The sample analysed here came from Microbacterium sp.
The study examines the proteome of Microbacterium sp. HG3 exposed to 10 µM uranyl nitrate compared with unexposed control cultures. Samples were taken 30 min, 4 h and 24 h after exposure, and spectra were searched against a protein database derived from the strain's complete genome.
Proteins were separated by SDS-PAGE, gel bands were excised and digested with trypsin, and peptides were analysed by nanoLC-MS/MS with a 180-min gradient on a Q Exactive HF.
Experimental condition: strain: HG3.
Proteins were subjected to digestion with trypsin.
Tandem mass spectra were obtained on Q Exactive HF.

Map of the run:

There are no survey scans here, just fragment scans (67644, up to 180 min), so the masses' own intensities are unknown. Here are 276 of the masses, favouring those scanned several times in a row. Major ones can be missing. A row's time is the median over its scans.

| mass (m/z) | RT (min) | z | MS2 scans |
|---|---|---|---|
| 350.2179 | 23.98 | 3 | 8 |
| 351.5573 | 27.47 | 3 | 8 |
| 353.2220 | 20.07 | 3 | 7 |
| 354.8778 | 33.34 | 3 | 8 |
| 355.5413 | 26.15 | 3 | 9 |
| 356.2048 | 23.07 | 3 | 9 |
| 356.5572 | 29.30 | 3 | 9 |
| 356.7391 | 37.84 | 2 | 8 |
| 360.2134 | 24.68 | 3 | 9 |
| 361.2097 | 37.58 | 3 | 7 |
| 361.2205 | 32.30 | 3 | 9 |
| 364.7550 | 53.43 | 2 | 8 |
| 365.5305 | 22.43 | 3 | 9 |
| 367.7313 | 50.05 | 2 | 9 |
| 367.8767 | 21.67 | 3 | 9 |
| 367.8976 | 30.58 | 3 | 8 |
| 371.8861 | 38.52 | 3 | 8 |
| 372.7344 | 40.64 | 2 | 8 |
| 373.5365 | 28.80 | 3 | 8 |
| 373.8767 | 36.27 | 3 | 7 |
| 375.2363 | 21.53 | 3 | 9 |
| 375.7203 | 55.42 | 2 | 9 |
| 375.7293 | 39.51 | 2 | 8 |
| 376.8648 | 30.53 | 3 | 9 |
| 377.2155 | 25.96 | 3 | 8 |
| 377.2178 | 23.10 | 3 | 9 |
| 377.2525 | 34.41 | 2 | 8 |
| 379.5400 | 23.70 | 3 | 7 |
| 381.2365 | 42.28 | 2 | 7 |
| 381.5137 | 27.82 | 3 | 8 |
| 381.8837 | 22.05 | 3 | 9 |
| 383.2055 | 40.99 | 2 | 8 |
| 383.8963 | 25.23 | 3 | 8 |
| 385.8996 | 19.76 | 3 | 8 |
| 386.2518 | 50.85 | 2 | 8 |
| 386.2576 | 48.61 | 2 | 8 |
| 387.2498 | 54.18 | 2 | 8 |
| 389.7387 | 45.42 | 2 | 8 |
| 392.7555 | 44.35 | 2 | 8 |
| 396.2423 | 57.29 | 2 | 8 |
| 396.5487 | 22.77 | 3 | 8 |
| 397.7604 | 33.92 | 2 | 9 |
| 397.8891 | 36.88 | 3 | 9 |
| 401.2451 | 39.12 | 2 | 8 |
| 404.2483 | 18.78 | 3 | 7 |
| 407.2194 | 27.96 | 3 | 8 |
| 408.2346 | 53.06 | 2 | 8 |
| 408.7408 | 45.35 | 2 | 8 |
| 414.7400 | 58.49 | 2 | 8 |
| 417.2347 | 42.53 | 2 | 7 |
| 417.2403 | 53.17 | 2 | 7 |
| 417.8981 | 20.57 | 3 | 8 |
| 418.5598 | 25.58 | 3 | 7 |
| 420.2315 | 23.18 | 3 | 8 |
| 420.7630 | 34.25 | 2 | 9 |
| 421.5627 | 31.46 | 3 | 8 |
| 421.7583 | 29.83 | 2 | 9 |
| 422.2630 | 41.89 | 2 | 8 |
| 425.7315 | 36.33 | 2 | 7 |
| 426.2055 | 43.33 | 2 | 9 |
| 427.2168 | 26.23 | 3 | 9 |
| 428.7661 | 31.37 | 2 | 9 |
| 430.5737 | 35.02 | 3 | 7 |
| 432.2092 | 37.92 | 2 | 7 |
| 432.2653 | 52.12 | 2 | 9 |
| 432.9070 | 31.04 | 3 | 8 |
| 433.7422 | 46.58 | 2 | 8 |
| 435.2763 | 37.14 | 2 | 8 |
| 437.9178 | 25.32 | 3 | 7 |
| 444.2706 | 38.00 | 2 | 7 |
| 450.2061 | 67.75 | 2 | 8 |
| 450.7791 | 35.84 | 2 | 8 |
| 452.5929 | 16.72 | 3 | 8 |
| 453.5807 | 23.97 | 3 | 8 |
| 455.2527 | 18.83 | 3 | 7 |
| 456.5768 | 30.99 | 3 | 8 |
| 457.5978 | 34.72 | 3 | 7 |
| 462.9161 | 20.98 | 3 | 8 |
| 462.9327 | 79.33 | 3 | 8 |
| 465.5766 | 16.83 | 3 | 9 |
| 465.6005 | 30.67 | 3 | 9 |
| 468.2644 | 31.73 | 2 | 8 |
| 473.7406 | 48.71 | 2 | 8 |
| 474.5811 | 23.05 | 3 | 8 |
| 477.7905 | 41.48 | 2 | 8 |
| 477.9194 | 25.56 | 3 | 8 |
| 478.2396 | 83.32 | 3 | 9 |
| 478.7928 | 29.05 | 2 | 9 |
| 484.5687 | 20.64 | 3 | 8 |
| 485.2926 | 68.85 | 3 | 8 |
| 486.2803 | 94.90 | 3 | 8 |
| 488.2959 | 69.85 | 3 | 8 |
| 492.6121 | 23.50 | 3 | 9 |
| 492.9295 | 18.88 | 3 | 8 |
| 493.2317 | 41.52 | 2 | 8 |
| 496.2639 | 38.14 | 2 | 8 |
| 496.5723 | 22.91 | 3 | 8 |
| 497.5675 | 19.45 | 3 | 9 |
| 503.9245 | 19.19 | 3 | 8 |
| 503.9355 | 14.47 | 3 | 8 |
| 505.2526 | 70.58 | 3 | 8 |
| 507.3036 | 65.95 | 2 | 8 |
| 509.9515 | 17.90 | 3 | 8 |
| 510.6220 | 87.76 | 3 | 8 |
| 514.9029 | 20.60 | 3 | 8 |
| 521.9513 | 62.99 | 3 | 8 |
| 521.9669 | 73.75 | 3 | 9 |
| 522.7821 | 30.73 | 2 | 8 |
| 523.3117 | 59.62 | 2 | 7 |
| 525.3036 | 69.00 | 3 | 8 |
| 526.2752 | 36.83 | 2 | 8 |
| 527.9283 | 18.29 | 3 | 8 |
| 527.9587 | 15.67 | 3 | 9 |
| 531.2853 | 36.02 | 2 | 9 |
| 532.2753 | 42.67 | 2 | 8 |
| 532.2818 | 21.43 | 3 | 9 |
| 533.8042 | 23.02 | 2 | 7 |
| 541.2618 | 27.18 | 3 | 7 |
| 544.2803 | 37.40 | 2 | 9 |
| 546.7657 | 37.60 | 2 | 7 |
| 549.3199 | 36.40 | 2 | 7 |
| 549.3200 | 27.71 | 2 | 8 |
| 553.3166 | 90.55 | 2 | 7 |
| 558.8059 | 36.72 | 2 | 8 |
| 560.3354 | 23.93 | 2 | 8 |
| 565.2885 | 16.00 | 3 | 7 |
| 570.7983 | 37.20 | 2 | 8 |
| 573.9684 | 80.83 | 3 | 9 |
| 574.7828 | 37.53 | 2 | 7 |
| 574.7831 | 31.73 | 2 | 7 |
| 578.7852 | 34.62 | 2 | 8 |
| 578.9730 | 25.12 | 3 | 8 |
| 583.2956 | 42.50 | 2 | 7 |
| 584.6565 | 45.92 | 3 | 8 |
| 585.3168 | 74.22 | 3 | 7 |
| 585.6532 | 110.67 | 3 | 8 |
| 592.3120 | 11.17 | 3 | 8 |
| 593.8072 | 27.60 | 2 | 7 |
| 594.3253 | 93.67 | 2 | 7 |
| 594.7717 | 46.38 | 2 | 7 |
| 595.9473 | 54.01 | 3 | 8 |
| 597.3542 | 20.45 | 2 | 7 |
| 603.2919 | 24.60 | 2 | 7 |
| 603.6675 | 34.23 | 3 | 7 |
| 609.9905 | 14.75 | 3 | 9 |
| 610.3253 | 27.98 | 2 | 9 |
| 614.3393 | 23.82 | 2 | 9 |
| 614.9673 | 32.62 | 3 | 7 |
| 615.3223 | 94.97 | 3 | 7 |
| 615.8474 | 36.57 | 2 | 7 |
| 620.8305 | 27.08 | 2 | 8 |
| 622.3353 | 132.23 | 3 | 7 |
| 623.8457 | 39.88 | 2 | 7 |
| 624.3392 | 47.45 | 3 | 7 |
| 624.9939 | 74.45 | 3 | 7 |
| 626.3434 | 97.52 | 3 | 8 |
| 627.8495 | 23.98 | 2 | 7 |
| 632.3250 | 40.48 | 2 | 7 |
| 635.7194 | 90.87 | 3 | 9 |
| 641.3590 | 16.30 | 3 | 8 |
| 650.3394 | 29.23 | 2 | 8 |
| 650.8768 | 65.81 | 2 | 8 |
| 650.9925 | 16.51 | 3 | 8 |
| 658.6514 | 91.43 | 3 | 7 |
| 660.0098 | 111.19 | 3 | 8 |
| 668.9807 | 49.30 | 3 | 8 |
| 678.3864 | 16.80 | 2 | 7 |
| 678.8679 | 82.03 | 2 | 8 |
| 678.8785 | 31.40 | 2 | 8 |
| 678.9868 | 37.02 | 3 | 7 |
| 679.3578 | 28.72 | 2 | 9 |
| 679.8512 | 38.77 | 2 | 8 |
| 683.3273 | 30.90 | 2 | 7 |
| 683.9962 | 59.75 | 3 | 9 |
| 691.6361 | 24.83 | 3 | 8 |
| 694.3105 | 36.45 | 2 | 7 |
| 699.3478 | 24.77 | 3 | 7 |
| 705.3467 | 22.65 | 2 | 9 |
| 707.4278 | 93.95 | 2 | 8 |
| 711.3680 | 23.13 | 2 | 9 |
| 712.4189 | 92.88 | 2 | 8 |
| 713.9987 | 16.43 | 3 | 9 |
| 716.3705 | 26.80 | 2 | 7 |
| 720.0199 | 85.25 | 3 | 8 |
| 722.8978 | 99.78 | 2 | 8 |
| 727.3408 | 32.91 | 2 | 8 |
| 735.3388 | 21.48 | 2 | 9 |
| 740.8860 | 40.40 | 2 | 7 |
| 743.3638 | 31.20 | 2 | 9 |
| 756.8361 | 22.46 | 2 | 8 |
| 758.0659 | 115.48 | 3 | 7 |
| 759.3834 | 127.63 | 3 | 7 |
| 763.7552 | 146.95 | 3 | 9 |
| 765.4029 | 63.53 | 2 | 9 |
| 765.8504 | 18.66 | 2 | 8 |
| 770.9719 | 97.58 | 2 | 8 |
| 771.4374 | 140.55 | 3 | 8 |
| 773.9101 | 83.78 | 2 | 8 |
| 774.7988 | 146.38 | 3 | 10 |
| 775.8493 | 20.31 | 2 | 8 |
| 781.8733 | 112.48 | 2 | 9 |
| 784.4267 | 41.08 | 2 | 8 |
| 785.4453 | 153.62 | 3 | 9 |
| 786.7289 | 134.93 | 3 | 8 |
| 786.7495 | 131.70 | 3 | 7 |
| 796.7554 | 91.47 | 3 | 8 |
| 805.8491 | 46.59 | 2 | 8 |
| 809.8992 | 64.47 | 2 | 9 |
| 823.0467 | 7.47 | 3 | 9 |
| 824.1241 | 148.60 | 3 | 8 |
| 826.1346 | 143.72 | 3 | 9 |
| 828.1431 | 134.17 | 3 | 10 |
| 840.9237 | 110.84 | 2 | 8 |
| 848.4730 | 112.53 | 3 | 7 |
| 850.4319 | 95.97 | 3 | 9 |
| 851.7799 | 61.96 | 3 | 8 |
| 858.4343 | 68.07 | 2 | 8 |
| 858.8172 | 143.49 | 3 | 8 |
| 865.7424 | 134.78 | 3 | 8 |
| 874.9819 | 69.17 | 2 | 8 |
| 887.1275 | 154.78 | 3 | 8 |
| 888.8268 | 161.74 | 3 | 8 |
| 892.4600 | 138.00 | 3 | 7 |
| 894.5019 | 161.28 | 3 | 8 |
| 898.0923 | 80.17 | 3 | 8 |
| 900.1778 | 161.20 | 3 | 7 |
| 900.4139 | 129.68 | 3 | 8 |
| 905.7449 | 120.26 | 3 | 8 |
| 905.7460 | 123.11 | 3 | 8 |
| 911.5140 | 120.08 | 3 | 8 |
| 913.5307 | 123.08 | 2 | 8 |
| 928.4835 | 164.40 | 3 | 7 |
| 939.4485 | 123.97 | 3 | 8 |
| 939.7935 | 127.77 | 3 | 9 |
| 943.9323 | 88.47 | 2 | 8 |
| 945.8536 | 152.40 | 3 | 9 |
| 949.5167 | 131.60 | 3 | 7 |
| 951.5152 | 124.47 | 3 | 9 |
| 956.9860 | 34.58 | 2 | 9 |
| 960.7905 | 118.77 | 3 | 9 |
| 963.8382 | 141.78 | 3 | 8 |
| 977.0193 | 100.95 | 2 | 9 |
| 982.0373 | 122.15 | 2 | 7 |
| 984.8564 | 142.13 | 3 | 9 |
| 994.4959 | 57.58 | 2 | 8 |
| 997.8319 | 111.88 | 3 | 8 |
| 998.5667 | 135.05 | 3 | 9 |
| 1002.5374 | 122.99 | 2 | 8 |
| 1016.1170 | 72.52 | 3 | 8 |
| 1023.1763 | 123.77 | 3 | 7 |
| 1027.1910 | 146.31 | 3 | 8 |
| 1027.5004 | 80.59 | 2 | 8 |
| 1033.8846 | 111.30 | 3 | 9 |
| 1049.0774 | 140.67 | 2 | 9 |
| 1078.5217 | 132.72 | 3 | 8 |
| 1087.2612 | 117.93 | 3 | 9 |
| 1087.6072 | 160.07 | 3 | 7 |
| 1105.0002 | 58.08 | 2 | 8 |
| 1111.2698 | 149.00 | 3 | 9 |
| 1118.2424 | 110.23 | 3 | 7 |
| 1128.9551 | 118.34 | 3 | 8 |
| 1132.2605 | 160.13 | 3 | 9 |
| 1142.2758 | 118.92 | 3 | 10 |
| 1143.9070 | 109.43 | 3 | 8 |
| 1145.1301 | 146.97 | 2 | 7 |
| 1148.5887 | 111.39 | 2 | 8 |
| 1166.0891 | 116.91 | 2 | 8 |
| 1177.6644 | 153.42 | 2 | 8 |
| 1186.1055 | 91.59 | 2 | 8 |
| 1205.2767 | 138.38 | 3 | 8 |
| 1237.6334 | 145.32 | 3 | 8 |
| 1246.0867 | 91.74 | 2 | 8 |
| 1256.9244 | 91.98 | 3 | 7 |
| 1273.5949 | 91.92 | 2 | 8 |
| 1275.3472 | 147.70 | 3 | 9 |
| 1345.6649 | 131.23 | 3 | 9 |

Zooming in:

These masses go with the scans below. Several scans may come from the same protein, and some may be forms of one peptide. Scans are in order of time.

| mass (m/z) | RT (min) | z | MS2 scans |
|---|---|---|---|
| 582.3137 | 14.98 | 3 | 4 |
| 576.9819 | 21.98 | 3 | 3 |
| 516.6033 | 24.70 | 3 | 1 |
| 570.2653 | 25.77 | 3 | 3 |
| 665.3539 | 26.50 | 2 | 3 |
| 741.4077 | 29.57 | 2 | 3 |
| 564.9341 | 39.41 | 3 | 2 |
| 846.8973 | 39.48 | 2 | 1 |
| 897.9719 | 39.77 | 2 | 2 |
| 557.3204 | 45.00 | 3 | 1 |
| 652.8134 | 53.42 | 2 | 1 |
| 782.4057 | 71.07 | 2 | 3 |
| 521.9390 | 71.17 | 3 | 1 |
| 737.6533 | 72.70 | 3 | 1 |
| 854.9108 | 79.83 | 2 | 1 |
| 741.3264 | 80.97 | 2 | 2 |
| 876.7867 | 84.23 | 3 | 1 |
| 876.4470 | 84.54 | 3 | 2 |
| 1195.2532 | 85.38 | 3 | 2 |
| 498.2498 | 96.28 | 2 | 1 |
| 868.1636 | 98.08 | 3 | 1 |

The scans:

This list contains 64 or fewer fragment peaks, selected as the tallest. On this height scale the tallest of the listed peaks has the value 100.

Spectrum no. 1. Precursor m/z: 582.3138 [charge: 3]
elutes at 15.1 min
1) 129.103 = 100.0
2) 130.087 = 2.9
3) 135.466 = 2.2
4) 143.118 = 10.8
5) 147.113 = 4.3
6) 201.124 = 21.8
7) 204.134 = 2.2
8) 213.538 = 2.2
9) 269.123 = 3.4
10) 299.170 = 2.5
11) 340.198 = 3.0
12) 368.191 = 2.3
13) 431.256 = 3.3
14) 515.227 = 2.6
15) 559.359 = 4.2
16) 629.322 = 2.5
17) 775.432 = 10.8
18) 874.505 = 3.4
Assignments: y1-H2O = 129.103, y1-NH3 = 130.087, y1 = 147.113, a2 = 201.124, int. PGN = 269.123, int. PGNV = 368.191, y4 = 431.256, int. PGNVM(+15.99) = 515.227, y5 = 559.359, y7 = 775.432, y8 = 874.505
Peptide candidates:
1. DIKPGNVM(+15.99)VTDKGQVK (90%)
Source protein: non-specific serine/threonine protein kinase (MLI01_01260, A0A4Y4B0H0, Microbacterium maritypicum)

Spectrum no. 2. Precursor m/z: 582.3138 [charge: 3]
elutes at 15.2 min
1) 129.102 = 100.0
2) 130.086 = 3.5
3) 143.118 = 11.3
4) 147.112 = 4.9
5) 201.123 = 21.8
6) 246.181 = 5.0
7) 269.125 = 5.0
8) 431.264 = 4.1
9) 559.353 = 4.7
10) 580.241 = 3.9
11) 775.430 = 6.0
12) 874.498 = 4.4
Same precursor as scan 1 and at about the same time. The peaks in common include that scan's y1, y4, y5, y7 and y8.
Assignments: y1-H2O = 129.102, y1-NH3 = 130.086, y1 = 147.112, a2 = 201.123, y2 = 246.181, int. PGN = 269.125, y4 = 431.264, y5 = 559.353, y7 = 775.430, y8 = 874.498
Peptide candidates:
1. DIKPGNVM(+15.99)VTDKGQVK (90%)
Source protein: non-specific serine/threonine protein kinase (MLI01_01260, A0A4Y4B0H0, Microbacterium maritypicum)

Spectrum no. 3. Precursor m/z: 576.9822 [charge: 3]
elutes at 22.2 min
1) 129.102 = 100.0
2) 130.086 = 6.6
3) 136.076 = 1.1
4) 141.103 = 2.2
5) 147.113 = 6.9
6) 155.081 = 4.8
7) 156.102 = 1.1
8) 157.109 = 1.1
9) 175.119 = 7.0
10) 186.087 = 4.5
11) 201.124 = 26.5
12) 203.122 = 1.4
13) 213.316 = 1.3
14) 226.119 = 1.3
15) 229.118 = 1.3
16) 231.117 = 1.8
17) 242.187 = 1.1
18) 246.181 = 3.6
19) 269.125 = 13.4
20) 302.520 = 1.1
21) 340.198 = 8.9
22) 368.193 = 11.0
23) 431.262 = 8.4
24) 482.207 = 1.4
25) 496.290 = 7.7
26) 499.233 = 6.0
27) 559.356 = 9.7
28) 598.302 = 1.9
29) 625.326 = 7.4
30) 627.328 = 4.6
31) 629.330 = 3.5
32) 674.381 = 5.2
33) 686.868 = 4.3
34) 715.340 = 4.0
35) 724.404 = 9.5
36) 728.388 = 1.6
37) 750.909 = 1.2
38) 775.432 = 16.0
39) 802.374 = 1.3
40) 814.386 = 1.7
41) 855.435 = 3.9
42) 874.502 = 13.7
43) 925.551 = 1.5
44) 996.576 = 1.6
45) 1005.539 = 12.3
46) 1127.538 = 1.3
Compared with scan 1, this peptide measures about 15.99 Da lighter. Recurring here: scan 1's y1, y4, y5, y7 and y8.
Assignments: y1-H2O = 129.102, y1-NH3 = 130.086, y1 = 147.113, int. PG = 155.081, int. GQ = 186.087, a2 = 201.124, int. VM-CO = 203.122, b2 = 229.118, int. VM = 231.117, int. IK = 242.187, y2 = 246.181, int. PGN = 269.125, int. PGNV = 368.193, y4 = 431.262, int. PGNVM = 499.233, y5 = 559.356, int. PGNVMV = 598.302, b6 = 625.326, y12-H2O++ = 629.330, y6 = 674.381, y13++ = 686.868, b7 = 724.404, y14++ = 750.909, y7 = 775.432, b8 = 855.435, y8 = 874.502, y9 = 1005.539
Peptide candidates:
1. DIKPGNVMVTDKGQVK (99%)
Source protein: non-specific serine/threonine protein kinase (MLI01_01260, A0A4Y4B0H0, Microbacterium maritypicum)

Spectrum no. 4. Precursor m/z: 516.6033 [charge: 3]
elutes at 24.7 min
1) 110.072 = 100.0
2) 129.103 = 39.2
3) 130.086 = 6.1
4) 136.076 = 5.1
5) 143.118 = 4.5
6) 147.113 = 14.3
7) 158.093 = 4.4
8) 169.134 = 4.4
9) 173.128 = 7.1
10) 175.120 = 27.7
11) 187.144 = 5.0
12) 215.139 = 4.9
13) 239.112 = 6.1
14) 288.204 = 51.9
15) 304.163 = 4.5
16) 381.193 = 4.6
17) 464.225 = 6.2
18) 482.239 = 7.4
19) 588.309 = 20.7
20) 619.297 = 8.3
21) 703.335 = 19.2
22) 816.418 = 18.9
Assignments: immonium H = 110.072, y1-NH3 = 158.093, y1 = 175.120, b2 = 239.112, y2 = 288.204, b4 = 381.193, b5-H2O = 464.225, b5 = 482.239, y6 = 588.309, b6 = 619.297, y7 = 703.335, y8 = 816.418
Peptide candidates:
1. HTAATHLLDGGADLR (99%)
Source protein: Tyrosine recombinase XerC (xerC, A0AAD3X597, Microbacterium maritypicum)

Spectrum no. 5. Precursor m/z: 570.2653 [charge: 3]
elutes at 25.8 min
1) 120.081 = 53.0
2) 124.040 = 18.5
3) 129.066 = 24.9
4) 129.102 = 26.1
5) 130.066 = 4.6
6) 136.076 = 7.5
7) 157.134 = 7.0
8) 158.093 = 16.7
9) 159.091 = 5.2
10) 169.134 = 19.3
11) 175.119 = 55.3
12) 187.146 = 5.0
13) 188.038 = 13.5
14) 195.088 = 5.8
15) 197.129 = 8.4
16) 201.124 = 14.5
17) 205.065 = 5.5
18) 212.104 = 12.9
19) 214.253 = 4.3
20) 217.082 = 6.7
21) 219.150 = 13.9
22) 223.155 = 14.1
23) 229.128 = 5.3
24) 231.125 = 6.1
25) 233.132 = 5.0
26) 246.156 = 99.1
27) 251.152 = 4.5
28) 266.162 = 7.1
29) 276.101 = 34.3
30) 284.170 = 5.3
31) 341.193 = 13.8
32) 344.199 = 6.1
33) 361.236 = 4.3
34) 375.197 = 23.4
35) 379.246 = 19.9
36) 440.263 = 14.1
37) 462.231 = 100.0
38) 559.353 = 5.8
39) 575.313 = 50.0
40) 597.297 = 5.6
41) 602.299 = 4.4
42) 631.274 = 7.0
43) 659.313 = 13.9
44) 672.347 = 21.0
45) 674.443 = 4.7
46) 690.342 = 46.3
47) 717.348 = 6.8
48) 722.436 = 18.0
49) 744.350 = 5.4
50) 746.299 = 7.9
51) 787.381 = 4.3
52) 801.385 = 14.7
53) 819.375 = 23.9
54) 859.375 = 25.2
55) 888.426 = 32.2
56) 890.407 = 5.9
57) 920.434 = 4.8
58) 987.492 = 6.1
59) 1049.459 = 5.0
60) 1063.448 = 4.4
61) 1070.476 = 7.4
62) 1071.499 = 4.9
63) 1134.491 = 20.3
Assignments: b2 = 129.066, y1-NH3 = 158.093, y1 = 175.119, int. LS = 201.124, int. GM(+15.99) = 205.065, b3-CH4SO = 212.104, int. SE = 217.082, y2-NH3 = 229.128, y2 = 246.156, b3 = 276.101, y3 = 375.197, y4 = 462.231, y5 = 575.313, y6 = 690.342, y12++ = 717.348, b8 = 890.407, y8 = 920.434, b10-CH4SO = 1070.476
Peptide candidates:
1. AGM(+15.99)LDRETEDLSEAR (99%)
Looks chimeric with: KHIPVFVSETMVGHK (3+, m/z 570.31): b2 = 266.162, y2 = 284.170, y3 = 341.193, b3 = 379.246, y4 = 440.263, y6 = 672.347, b6 = 722.436, y8 = 888.426, y9 = 987.492

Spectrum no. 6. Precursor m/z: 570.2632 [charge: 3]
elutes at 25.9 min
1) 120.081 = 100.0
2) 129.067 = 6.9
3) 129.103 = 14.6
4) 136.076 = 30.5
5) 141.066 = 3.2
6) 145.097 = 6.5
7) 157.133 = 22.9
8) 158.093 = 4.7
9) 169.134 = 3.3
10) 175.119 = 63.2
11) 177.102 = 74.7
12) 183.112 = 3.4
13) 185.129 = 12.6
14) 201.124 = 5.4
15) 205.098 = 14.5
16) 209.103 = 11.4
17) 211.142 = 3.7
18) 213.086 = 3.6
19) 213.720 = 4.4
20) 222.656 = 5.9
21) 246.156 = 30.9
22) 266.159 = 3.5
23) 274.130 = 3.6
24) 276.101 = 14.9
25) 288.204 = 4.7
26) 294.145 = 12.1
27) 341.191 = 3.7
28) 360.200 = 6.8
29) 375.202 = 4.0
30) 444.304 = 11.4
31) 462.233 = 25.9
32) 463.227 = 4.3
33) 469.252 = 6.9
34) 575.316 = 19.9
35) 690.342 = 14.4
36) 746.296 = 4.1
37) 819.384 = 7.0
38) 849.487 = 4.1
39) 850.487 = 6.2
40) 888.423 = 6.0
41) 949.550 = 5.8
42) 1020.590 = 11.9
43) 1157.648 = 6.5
The same precursor as scan 5 and at about the same time. The peaks in common include that scan's b2, b3, y1, y2, y3, y4, y5 and y6.
Assignments: b2 = 129.067, y1-NH3 = 158.093, y1 = 175.119, y2 = 246.156, b3 = 276.101, y3 = 375.202, y4 = 462.233, y5 = 575.316, y6 = 690.342, y7 = 819.384
Peptide candidates:
1. AGM(+15.99)LDRETEDLSEAR (99%)

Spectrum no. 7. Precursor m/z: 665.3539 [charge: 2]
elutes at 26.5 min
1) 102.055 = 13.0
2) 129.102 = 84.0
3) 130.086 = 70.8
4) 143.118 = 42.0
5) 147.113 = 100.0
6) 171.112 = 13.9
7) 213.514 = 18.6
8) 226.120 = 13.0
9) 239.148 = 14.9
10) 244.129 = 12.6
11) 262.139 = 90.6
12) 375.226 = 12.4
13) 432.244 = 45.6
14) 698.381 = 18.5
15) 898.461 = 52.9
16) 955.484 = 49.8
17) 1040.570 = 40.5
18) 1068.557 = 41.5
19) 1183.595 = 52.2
Assignments: immonium E = 102.055, y1-H2O = 129.102, y1-NH3 = 130.086, int. GL-CO = 143.118, y1 = 147.113, int. GL = 171.112, b2-NH3 = 239.148, y2-H2O = 244.129, y2 = 262.139, y3 = 375.226, y4 = 432.244, b6 = 698.381, b8 = 898.461, b9 = 955.484, a10 = 1040.570, b10 = 1068.557, b11 = 1183.595
Peptide candidates:
1. VRLEAEAEGLDK (90%)
Source protein: 3-isopropylmalate dehydratase large subunit (leuC, A0ACD4B1P6, Microbacterium maritypicum)

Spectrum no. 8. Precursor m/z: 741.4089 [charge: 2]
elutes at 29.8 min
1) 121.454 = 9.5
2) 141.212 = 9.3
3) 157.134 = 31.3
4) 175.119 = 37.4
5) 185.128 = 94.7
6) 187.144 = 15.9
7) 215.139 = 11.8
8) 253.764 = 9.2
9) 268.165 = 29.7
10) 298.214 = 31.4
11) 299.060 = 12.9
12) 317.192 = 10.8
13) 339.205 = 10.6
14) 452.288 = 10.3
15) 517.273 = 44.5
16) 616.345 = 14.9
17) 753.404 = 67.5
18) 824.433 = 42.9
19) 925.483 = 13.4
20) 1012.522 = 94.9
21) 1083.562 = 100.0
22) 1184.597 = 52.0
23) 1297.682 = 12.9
Assignments: a2 = 157.134, y1 = 175.119, b2 = 185.128, int. LT-CO = 187.144, int. LT = 215.139, b3 = 298.214, y3 = 317.192, b5-H2O = 452.288, y5 = 517.273, y6 = 616.345, y7 = 753.404, y8 = 824.433, y9 = 925.483, y10 = 1012.522, y11 = 1083.562, y12 = 1184.597, y13 = 1297.682
Peptide candidates:
1. LALTASTAHVAEAAR (99%)

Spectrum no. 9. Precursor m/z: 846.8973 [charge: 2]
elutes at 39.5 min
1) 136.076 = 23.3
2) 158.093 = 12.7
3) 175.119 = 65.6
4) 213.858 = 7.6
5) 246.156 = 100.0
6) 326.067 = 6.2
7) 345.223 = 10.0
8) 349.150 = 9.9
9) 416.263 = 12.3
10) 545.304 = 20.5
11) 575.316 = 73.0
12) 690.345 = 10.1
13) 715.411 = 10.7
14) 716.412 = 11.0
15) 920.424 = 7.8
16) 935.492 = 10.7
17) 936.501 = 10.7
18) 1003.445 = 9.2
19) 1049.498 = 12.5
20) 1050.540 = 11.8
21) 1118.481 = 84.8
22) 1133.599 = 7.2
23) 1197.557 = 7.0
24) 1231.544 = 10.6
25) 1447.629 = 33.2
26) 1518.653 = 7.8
Compared with scan 6, this peptide measures about 15.99 Da lighter. The peaks in common include that scan's y1, y2, y5 and y6.
Assignments: y1-NH3 = 158.093, y1 = 175.119, y2 = 246.156, y5 = 575.316, y6 = 690.345, y8 = 920.424, b9 = 1003.445, b10 = 1118.481, b11 = 1231.544, b13 = 1447.629, b14 = 1518.653
Peptide candidates:
1. AGMLDRETEDLSEAR (90%)

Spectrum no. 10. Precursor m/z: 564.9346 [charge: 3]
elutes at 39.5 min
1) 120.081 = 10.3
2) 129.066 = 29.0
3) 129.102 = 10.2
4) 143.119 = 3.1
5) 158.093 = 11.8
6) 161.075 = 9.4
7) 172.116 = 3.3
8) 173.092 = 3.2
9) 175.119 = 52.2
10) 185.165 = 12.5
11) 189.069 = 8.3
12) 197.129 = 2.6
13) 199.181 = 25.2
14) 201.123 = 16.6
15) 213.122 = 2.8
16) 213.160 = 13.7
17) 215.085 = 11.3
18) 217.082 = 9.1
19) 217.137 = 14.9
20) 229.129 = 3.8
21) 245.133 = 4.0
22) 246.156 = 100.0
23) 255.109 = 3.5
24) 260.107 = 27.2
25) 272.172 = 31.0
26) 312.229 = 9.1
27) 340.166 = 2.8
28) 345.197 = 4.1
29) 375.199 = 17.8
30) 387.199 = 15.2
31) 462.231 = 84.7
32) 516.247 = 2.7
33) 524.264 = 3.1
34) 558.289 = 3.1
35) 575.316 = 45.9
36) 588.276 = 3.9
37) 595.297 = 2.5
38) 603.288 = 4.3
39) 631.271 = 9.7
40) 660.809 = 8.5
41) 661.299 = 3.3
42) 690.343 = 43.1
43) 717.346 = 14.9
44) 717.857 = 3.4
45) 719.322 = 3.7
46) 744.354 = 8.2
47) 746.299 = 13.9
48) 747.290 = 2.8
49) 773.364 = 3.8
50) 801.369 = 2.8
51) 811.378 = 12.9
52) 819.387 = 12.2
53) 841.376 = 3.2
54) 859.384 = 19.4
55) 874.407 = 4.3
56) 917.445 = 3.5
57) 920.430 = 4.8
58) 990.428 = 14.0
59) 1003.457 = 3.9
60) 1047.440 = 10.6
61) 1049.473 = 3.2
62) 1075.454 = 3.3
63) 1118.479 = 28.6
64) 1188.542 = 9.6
Same neutral mass as scan 9, at another charge and at about the same time. The peaks in common include that scan's b9, b10, y1, y2, y5, y6 and y8.
Assignments: b2 = 129.066, y1-NH3 = 158.093, int. GM-CO = 161.075, y1 = 175.119, int. GM = 189.069, int. LS = 201.123, int. SE = 217.082, int. ML-CO = 217.137, y2-NH3 = 229.129, int. ML = 245.133, y2 = 246.156, b3 = 260.107, y3 = 375.199, int. RET = 387.199, y4 = 462.231, y5-NH3 = 558.289, y5 = 575.316, y10++ = 603.288, y11++ = 660.809, y6 = 690.343, y12++ = 717.346, b7 = 773.364, y7-H2O = 801.369, y14++ = 811.378, y7 = 819.387, b8 = 874.407, y8 = 920.430, b9 = 1003.457, y9 = 1049.473, b10 = 1118.479, y10-NH3 = 1188.542
Peptide candidates:
1. AGMLDRETEDLSEAR (99%)

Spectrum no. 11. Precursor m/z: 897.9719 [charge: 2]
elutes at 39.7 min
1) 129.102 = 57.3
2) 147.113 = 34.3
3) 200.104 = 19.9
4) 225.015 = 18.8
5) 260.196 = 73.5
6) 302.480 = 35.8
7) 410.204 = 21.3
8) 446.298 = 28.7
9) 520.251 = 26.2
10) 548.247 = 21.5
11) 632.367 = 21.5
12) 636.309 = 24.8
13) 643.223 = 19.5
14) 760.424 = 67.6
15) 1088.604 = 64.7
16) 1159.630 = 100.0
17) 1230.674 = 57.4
Assignments: y1-H2O = 129.102, y1 = 147.113, b2 = 200.104, y2 = 260.196, b4-H2O = 410.204, y4 = 446.298, b5-NH3 = 548.247, y6 = 632.367, b6 = 636.309, y8 = 760.424, y11 = 1088.604, y12 = 1159.630, y13 = 1230.674
Peptide candidates:
1. QAIDHAASQLGAGESVIK (99%)

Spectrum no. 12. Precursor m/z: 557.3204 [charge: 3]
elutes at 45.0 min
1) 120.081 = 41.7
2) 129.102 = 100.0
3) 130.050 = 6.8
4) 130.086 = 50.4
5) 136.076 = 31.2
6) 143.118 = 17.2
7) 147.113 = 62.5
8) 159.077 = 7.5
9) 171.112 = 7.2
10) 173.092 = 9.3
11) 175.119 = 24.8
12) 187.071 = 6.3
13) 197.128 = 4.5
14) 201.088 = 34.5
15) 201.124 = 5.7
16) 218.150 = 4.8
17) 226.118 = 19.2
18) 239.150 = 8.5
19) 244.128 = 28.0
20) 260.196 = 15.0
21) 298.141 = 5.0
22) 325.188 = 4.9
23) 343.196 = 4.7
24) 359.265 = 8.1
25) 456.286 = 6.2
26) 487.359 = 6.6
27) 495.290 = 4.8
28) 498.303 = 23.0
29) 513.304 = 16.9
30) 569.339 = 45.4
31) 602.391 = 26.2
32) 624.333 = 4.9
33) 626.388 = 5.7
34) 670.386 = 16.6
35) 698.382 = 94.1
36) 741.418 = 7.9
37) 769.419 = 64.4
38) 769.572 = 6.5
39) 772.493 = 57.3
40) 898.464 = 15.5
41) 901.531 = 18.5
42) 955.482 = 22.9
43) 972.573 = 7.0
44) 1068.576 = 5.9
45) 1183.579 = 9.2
Compared with scan 7, this peptide measures about 340.25 Da heavier. Shared peaks include that scan's b6, b8, b9, b10, b11 and y1. Moved by the same mass: that scan's y2 to 602.391 (y5 here), y4 to 772.493 (y7 here).
Assignments: b2-NH3++ = 120.081, y1-H2O = 129.102, y1-NH3 = 130.086, int. GL-CO = 143.118, y1 = 147.113, int. EG-CO = 159.077, int. GL = 171.112, int. EA-CO = 173.092, int. EG = 187.071, int. EA = 201.088, b2-NH3 = 239.150, int. DK = 244.128, y2 = 260.196, int. DKV = 343.196, y3 = 359.265, y4 = 487.359, b4 = 498.303, b5 = 569.339, y5 = 602.391, a6 = 670.386, b6 = 698.382, b7 = 769.419, y7 = 772.493, b8 = 898.464, y8 = 901.531, b9 = 955.482, y9 = 972.573, b10 = 1068.576, b11 = 1183.579
Peptide candidates:
1. VRLEAEAEGLDKVIK (99%)
Source protein: 3-isopropylmalate dehydratase large subunit (leuC, A0ACD4B1P6, Microbacterium maritypicum)

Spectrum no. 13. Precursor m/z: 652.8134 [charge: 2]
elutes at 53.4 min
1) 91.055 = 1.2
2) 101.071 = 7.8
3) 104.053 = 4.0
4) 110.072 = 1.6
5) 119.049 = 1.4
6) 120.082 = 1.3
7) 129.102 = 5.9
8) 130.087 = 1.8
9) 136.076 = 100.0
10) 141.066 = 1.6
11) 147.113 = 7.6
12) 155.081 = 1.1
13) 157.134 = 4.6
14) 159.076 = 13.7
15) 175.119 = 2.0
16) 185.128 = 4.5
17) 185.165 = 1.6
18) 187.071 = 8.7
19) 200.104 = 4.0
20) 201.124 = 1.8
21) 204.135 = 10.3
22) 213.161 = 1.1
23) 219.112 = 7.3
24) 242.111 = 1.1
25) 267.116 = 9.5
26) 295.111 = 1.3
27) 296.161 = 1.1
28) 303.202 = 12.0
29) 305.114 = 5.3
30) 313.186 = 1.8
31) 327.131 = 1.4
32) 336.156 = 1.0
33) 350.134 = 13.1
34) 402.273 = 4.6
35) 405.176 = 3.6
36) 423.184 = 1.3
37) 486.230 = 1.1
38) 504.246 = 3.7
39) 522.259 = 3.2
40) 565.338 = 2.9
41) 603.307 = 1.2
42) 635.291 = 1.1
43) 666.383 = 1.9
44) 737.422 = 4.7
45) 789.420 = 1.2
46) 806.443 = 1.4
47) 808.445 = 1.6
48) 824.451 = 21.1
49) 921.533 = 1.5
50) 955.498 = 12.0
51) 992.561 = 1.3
Assignments: immonium M = 104.053, y1-H2O = 129.102, y1-NH3 = 130.087, immonium Y = 136.076, y1 = 147.113, a2 = 159.076, b2 = 187.071, y2 = 204.135, int. YM-CO = 267.116, int. YM = 295.111, y3 = 303.202, int. ATY = 336.156, b3 = 350.134, y4 = 402.273, y5 = 565.338, y6 = 666.383, y7 = 737.422, y8-H2O = 806.443, y8 = 824.451, y9 = 955.498
Peptide candidates:
1. DAYMSATYVVGK (99%)

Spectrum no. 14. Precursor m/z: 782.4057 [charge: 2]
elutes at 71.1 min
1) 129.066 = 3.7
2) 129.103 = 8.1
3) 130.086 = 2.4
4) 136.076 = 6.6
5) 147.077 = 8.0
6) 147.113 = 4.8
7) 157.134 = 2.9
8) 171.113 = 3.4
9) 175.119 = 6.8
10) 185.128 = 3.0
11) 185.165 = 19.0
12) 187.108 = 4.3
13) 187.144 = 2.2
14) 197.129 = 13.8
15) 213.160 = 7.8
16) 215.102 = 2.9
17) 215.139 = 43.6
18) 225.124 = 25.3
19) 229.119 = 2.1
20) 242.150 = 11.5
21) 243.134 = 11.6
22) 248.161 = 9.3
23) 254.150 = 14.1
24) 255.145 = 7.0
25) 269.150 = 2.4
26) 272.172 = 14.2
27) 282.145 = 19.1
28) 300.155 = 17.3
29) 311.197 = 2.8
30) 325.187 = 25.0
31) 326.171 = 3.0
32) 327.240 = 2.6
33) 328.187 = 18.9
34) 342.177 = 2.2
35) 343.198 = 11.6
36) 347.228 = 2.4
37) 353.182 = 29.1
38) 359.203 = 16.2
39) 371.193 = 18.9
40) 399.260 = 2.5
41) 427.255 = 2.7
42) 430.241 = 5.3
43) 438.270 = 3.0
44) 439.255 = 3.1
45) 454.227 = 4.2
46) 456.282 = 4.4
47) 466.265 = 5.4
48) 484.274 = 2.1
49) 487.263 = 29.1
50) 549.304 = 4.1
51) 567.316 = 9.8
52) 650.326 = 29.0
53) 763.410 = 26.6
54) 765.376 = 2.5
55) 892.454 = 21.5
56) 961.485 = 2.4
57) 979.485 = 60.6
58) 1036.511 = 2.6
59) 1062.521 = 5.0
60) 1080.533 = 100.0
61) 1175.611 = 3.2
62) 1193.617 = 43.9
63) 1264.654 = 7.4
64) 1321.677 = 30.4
Assignments: int. GA = 129.066, immonium Y = 136.076, int. AL-CO = 157.134, int. LG = 171.113, y1 = 175.119, int. AL = 185.128, a2 = 215.139, b2-H2O = 225.124, int. LGA = 242.150, b2 = 243.134, y2-NH3 = 255.145, y2 = 272.172, b3-H2O = 282.145, b3 = 300.155, y3-NH3 = 342.177, a4 = 343.198, b4-H2O = 353.182, y3 = 359.203, b4 = 371.193, y4 = 430.241, a5 = 456.282, b5-H2O = 466.265, b5 = 484.274, y5 = 487.263, b6-H2O = 567.316, y6 = 650.326, y7 = 763.410, y8 = 892.454, y9 = 979.485, y10-H2O = 1062.521, y10 = 1080.533, y11-H2O = 1175.611, y11 = 1193.617, y12 = 1264.654, y13 = 1321.677
Peptide candidates:
1. ELGALTSELYGASPR (99%)
Source protein: non-specific serine/threonine protein kinase (MLI01_01260, A0A4Y4B0H0, Microbacterium maritypicum)

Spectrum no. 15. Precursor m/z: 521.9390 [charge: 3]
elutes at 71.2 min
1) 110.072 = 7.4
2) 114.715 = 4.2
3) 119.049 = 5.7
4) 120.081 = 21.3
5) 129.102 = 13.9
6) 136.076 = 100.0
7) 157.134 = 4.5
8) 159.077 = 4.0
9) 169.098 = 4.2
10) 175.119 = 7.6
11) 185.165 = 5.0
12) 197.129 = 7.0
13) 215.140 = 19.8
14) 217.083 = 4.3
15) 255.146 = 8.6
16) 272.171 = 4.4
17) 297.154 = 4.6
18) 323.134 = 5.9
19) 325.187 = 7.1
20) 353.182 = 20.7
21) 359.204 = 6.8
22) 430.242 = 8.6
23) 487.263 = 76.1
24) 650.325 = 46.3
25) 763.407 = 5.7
The same neutral mass as scan 14, in a different charge state and at about the same time. Shared peaks include scan 14's y1, y2, y3, y4, y5, y6 and y7.
Assignments: immonium Y = 136.076, int. AS = 159.077, y1 = 175.119, a2 = 215.140, int. SE = 217.083, y2-NH3 = 255.146, y2 = 272.171, b4-H2O = 353.182, y3 = 359.204, y4 = 430.242, y5 = 487.263, y6 = 650.325, y7 = 763.407
Peptide candidates:
1. ELGALTSELYGASPR (99%)
Source protein: non-specific serine/threonine protein kinase (MLI01_01260, A0A4Y4B0H0, Microbacterium maritypicum)

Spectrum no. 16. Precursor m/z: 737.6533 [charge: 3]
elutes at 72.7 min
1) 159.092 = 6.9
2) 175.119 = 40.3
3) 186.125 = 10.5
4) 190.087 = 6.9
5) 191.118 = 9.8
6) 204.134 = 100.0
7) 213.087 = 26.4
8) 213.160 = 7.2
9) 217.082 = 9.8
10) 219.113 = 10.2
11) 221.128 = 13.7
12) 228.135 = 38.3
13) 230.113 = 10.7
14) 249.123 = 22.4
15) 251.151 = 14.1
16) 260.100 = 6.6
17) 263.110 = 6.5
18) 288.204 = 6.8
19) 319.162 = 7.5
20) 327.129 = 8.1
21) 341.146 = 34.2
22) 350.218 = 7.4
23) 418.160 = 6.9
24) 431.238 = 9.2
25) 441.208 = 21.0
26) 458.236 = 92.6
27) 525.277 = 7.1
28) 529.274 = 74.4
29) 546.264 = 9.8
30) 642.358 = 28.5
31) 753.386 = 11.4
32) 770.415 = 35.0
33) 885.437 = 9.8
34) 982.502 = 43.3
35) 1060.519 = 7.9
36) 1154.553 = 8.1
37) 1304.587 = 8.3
Assignments: y1 = 175.119, a2 = 191.118, int. PD = 213.087, b2 = 219.113, int. NPD = 327.129, int. PDQ = 341.146, y4-NH3 = 441.208, y4 = 458.236, y5 = 529.274, y6 = 642.358, y7-NH3 = 753.386, y7 = 770.415, y8 = 885.437, y9 = 982.502
Peptide candidates:
1. FAGC(+57.02)SMC(+57.02)LGMNPDQLAPGER (90%)
Source protein: 3-isopropylmalate dehydratase large subunit (leuC, A0ACD4B1P6, Microbacterium maritypicum)

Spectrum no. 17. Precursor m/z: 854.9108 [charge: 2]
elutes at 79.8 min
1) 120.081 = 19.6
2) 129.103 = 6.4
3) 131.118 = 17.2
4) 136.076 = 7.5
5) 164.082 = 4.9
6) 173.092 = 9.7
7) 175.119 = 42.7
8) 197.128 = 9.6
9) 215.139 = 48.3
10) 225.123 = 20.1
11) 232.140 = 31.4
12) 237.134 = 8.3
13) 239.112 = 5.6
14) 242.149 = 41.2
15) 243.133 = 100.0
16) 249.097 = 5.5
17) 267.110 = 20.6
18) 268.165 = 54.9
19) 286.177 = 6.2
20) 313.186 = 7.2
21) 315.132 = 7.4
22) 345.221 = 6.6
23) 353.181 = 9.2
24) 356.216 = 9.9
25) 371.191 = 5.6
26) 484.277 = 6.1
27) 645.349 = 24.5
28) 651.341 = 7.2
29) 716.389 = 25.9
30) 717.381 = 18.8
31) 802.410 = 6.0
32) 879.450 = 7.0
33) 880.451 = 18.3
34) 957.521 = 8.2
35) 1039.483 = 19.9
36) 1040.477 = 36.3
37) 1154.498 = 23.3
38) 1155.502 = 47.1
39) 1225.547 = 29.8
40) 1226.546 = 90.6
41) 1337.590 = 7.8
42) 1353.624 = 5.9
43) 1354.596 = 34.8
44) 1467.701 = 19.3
Assignments: immonium Y = 136.076, y1 = 175.119, a2 = 215.139, b2-H2O = 225.123, y2 = 232.140, int. LQ = 242.149, b2 = 243.133, int. LQA = 313.186, int. QAD = 315.132, y3 = 345.221, int. ELQ-H2O = 353.181, b3 = 356.216, int. ELQ = 371.191, b4 = 484.277, y6 = 645.349, y7 = 716.389, y8 = 879.450, y9 = 1039.483, y10 = 1154.498, y11 = 1225.547, y12 = 1353.624
Peptide candidates:
1. IELQADC(+57.02)YAGGWLGR (99%)

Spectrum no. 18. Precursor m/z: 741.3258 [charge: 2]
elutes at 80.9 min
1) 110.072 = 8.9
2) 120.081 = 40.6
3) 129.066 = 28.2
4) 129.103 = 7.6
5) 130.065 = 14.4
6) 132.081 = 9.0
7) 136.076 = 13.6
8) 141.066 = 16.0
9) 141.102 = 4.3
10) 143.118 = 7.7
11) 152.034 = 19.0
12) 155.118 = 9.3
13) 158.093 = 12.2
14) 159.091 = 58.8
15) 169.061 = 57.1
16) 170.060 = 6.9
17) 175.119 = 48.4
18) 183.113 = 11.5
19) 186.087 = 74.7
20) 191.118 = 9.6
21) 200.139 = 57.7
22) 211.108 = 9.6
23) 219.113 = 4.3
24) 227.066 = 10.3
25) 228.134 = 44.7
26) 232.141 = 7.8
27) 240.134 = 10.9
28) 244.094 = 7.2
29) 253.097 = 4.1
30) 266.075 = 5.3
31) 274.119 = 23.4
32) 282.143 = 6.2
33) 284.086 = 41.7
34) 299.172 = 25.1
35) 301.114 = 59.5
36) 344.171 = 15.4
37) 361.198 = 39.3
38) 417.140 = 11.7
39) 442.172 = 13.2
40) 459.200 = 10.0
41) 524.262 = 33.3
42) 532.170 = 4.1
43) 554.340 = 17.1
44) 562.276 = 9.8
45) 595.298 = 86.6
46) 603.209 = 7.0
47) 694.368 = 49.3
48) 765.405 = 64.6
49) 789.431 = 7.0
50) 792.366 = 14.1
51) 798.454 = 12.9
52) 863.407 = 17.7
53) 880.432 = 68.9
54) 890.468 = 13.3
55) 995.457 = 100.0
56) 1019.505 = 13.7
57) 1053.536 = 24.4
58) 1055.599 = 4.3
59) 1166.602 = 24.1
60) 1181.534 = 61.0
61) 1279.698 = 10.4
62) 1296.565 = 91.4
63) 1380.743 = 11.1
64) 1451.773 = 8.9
Assignments: immonium Y = 136.076, a2 = 158.093, immonium W = 159.091, b2-NH3 = 169.061, y1 = 175.119, b2 = 186.087, int. QD = 244.094, b3-NH3 = 284.086, b3 = 301.114, y2-NH3 = 344.171, y2 = 361.198, int. DWD = 417.140, y3 = 524.262, int. DWDD = 532.170, y4 = 595.298, y5 = 694.368, y6 = 765.405, y7-NH3 = 863.407, y7 = 880.432, y8 = 995.457, y9 = 1181.534, y10 = 1296.565
Peptide candidates:
1. GQDWDDAVAYWR (99%)
Source protein: a variant or close relative of 3-isopropylmalate dehydratase large subunit (leuC, A0ACD4B1P6, Microbacterium maritypicum)
Looks chimeric with: NLAVGSDIATLIYTSGSTGRPK (3+, m/z 741.07): b2 = 228.134, b3 = 299.172, y9 = 890.468, y10 = 1053.536, y12 = 1279.698, y13 = 1380.743

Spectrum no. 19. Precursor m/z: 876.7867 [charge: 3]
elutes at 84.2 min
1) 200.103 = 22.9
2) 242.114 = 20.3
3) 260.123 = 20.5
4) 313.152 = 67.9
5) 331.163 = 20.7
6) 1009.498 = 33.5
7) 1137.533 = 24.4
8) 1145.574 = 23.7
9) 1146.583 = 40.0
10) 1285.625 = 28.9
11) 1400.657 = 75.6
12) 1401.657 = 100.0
Assignments: b3-H2O = 242.114, b3 = 260.123, b4-H2O = 313.152, b4 = 331.163, b13 = 1285.625, b14 = 1400.657, b14 isotope = 1401.657
Peptide candidates:
1. SATAVAEARAEIDDLLAAEGRENVR picked at isotope +1 (60%)

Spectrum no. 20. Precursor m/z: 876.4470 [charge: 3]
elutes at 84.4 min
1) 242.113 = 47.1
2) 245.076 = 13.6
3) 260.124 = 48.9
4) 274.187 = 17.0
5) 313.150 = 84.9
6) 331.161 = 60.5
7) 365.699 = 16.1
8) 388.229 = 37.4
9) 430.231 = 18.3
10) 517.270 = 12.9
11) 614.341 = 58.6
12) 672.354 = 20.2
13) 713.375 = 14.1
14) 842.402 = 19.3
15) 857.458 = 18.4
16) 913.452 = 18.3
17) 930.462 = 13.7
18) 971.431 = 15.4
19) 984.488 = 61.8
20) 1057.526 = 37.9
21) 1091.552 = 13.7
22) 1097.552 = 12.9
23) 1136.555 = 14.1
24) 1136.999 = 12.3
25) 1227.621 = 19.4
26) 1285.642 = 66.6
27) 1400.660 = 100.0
Assignments: b3-H2O = 242.113, b3 = 260.124, y2 = 274.187, b4-H2O = 313.150, b4 = 331.161, y6++ = 365.699, y3 = 388.229, b5 = 430.231, y4 = 517.270, y11++ = 614.341, y6-NH3 = 713.375, y7-NH3 = 842.402, b9 = 857.458, y8-NH3 = 913.452, y8 = 930.462, y9-NH3 = 984.488, b11 = 1057.526, y10-NH3 = 1097.552, b13 = 1285.642, b14 = 1400.660
Peptide candidates:
1. SATAVAEARAEIDDLLAAEGRENVR (90%)

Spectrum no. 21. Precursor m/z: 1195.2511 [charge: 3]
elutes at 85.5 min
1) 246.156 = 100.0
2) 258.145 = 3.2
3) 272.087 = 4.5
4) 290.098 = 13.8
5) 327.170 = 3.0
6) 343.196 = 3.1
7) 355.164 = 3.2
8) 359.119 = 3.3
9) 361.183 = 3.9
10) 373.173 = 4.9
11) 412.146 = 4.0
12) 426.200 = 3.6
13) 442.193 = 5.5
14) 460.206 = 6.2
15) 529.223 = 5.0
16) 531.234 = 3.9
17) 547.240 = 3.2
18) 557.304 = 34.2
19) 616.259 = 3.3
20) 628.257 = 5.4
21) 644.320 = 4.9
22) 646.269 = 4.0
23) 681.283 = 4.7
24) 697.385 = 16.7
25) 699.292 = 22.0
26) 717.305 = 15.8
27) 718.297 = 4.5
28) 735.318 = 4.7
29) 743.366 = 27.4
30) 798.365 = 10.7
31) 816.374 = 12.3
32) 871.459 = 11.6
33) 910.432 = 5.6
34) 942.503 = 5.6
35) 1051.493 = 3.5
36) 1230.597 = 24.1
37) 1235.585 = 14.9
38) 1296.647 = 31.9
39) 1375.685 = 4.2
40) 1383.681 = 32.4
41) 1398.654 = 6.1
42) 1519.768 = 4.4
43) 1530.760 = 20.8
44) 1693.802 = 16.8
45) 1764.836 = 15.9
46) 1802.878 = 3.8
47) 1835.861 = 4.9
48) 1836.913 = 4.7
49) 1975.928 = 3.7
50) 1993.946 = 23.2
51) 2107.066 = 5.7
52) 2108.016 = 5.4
Assignments: y2 = 246.156, b3 = 258.145, int. SDS-H2O = 272.087, int. SDS = 290.098, int. TQI = 343.196, b4-H2O = 355.164, y3 = 361.183, b4 = 373.173, int. PEQA = 426.200, b5-H2O = 442.193, b5 = 460.206, b6-H2O = 529.223, b6 = 547.240, y5 = 557.304, b7-H2O = 616.259, b8-H2O = 717.305, b8 = 735.318, y7 = 743.366, b9-H2O = 816.374, y8 = 871.459, y9 = 942.503, y12 = 1296.647, y26++ = 1375.685, y13 = 1383.681, y14 = 1530.760, y15 = 1693.802, y16 = 1764.836, b19-NH3 = 1802.878, y17 = 1835.861, y19-H2O = 1975.928, y19 = 1993.946, y20 = 2107.066
Peptide candidates:
1. AVSDSSSTVAETTQIIGTAAYFSPEQAKGEPVDAR (99%)
Source protein: non-specific serine/threonine protein kinase (MLI01_01260, A0A4Y4B0H0, Microbacterium maritypicum)

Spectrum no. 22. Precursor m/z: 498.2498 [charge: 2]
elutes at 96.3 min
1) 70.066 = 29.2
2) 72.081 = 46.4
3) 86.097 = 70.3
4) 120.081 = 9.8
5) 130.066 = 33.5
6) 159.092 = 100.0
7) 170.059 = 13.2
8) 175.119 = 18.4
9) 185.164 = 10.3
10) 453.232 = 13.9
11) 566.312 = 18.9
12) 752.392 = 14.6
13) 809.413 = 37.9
Assignments: immonium L/I = 86.097, immonium F = 120.081, immonium W = 159.092, y1 = 175.119, y3 = 453.232, y4 = 566.312, y5 = 752.392, y6 = 809.413
Peptide candidates:
1. WGWIFMR (99%)
Source protein: Succinate dehydrogenase hydrophobic membrane anchor subunit (NMQ05_06195, A0ACD4B9X7, Microbacterium maritypicum)

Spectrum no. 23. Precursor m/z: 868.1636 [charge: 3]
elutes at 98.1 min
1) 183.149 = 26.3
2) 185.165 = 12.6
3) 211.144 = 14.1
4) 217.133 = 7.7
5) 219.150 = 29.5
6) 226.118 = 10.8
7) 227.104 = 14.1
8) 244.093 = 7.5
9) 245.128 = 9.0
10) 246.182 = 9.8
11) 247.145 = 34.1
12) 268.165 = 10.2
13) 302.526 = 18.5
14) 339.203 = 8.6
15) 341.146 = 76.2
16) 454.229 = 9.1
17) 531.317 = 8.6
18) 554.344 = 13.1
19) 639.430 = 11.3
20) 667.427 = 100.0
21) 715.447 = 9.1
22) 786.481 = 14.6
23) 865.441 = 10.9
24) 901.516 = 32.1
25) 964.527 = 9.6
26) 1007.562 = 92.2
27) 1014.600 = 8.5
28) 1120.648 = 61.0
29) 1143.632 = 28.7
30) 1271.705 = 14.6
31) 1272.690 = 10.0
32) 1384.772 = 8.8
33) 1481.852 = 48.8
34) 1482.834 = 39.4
Assignments: int. LP-CO = 183.149, int. LP = 211.144, int. PQ = 226.118, int. QD = 244.093, y2 = 246.182, int. LPQ = 339.203, int. PQD = 341.146, int. LPQD = 454.229, y4 = 531.317, b6 = 554.344, a7 = 639.430, b7 = 667.427, y6 = 715.447, y7 = 786.481, y8 = 901.516, b10 = 1007.562, y9 = 1014.600, b11 = 1120.648, y10 = 1143.632, y11 = 1271.705, y12 = 1384.772, y13 = 1481.852
Peptide candidates:
1. RGALGVLPQDLPLQELDAAIREVK picked at isotope +1 (99%)

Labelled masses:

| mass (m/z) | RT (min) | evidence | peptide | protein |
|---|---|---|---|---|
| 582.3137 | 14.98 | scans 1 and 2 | DIKPGNVM(+15.99)VTDKGQVK | non-specific serine/threonine protein kinase (A0A4Y4B0H0) |
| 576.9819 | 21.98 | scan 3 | DIKPGNVMVTDKGQVK | non-specific serine/threonine protein kinase (A0A4Y4B0H0) |
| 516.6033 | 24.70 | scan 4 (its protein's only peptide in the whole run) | HTAATHLLDGGADLR | xerC (rests on one peptide) |
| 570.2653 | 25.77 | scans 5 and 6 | AGM(+15.99)LDRETEDLSEAR | - |
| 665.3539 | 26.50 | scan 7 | VRLEAEAEGLDK | leuC |
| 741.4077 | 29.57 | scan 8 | LALTASTAHVAEAAR | - |
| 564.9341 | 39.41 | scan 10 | AGMLDRETEDLSEAR | - |
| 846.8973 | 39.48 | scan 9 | AGMLDRETEDLSEAR | - |
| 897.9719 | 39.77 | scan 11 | QAIDHAASQLGAGESVIK | - |
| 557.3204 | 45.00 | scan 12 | VRLEAEAEGLDKVIK | leuC |
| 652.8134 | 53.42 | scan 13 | DAYMSATYVVGK | - |
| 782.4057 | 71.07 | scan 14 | ELGALTSELYGASPR | non-specific serine/threonine protein kinase (A0A4Y4B0H0) |
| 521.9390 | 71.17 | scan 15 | ELGALTSELYGASPR | non-specific serine/threonine protein kinase (A0A4Y4B0H0) |
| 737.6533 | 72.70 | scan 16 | FAGC(+57.02)SMC(+57.02)LGMNPDQLAPGER | leuC |
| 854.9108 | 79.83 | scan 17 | IELQADC(+57.02)YAGGWLGR | - |
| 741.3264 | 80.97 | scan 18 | GQDWDDAVAYWR | a variant or close relative of leuC |
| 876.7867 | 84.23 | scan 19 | SATAVAEARAEIDDLLAAEGRENVR picked at isotope +1 (uncertain) | - |
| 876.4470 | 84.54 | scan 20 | SATAVAEARAEIDDLLAAEGRENVR | - |
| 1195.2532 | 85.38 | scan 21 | AVSDSSSTVAETTQIIGTAAYFSPEQAKGEPVDAR | non-specific serine/threonine protein kinase (A0A4Y4B0H0) |
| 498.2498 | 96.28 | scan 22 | WGWIFMR | Succinate dehydrogenase hydrophobic membrane anchor subunit (A0ACD4B9X7) |
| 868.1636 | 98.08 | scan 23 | RGALGVLPQDLPLQELDAAIREVK picked at isotope +1 | - |

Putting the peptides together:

- Scans 1, 2, 3, 14, 15 and 21: 3 peptides of non-specific serine/threonine protein kinase (MLI01_01260, A0A4Y4B0H0, Microbacterium maritypicum). These scans cover residues 141-156, 165-199 and 289-303 of its 562 residues.
- Scans 7, 12, 16 and 18: 4 peptides of 3-isopropylmalate dehydratase large subunit (leuC, A0ACD4B1P6, Microbacterium maritypicum) or of its close relatives.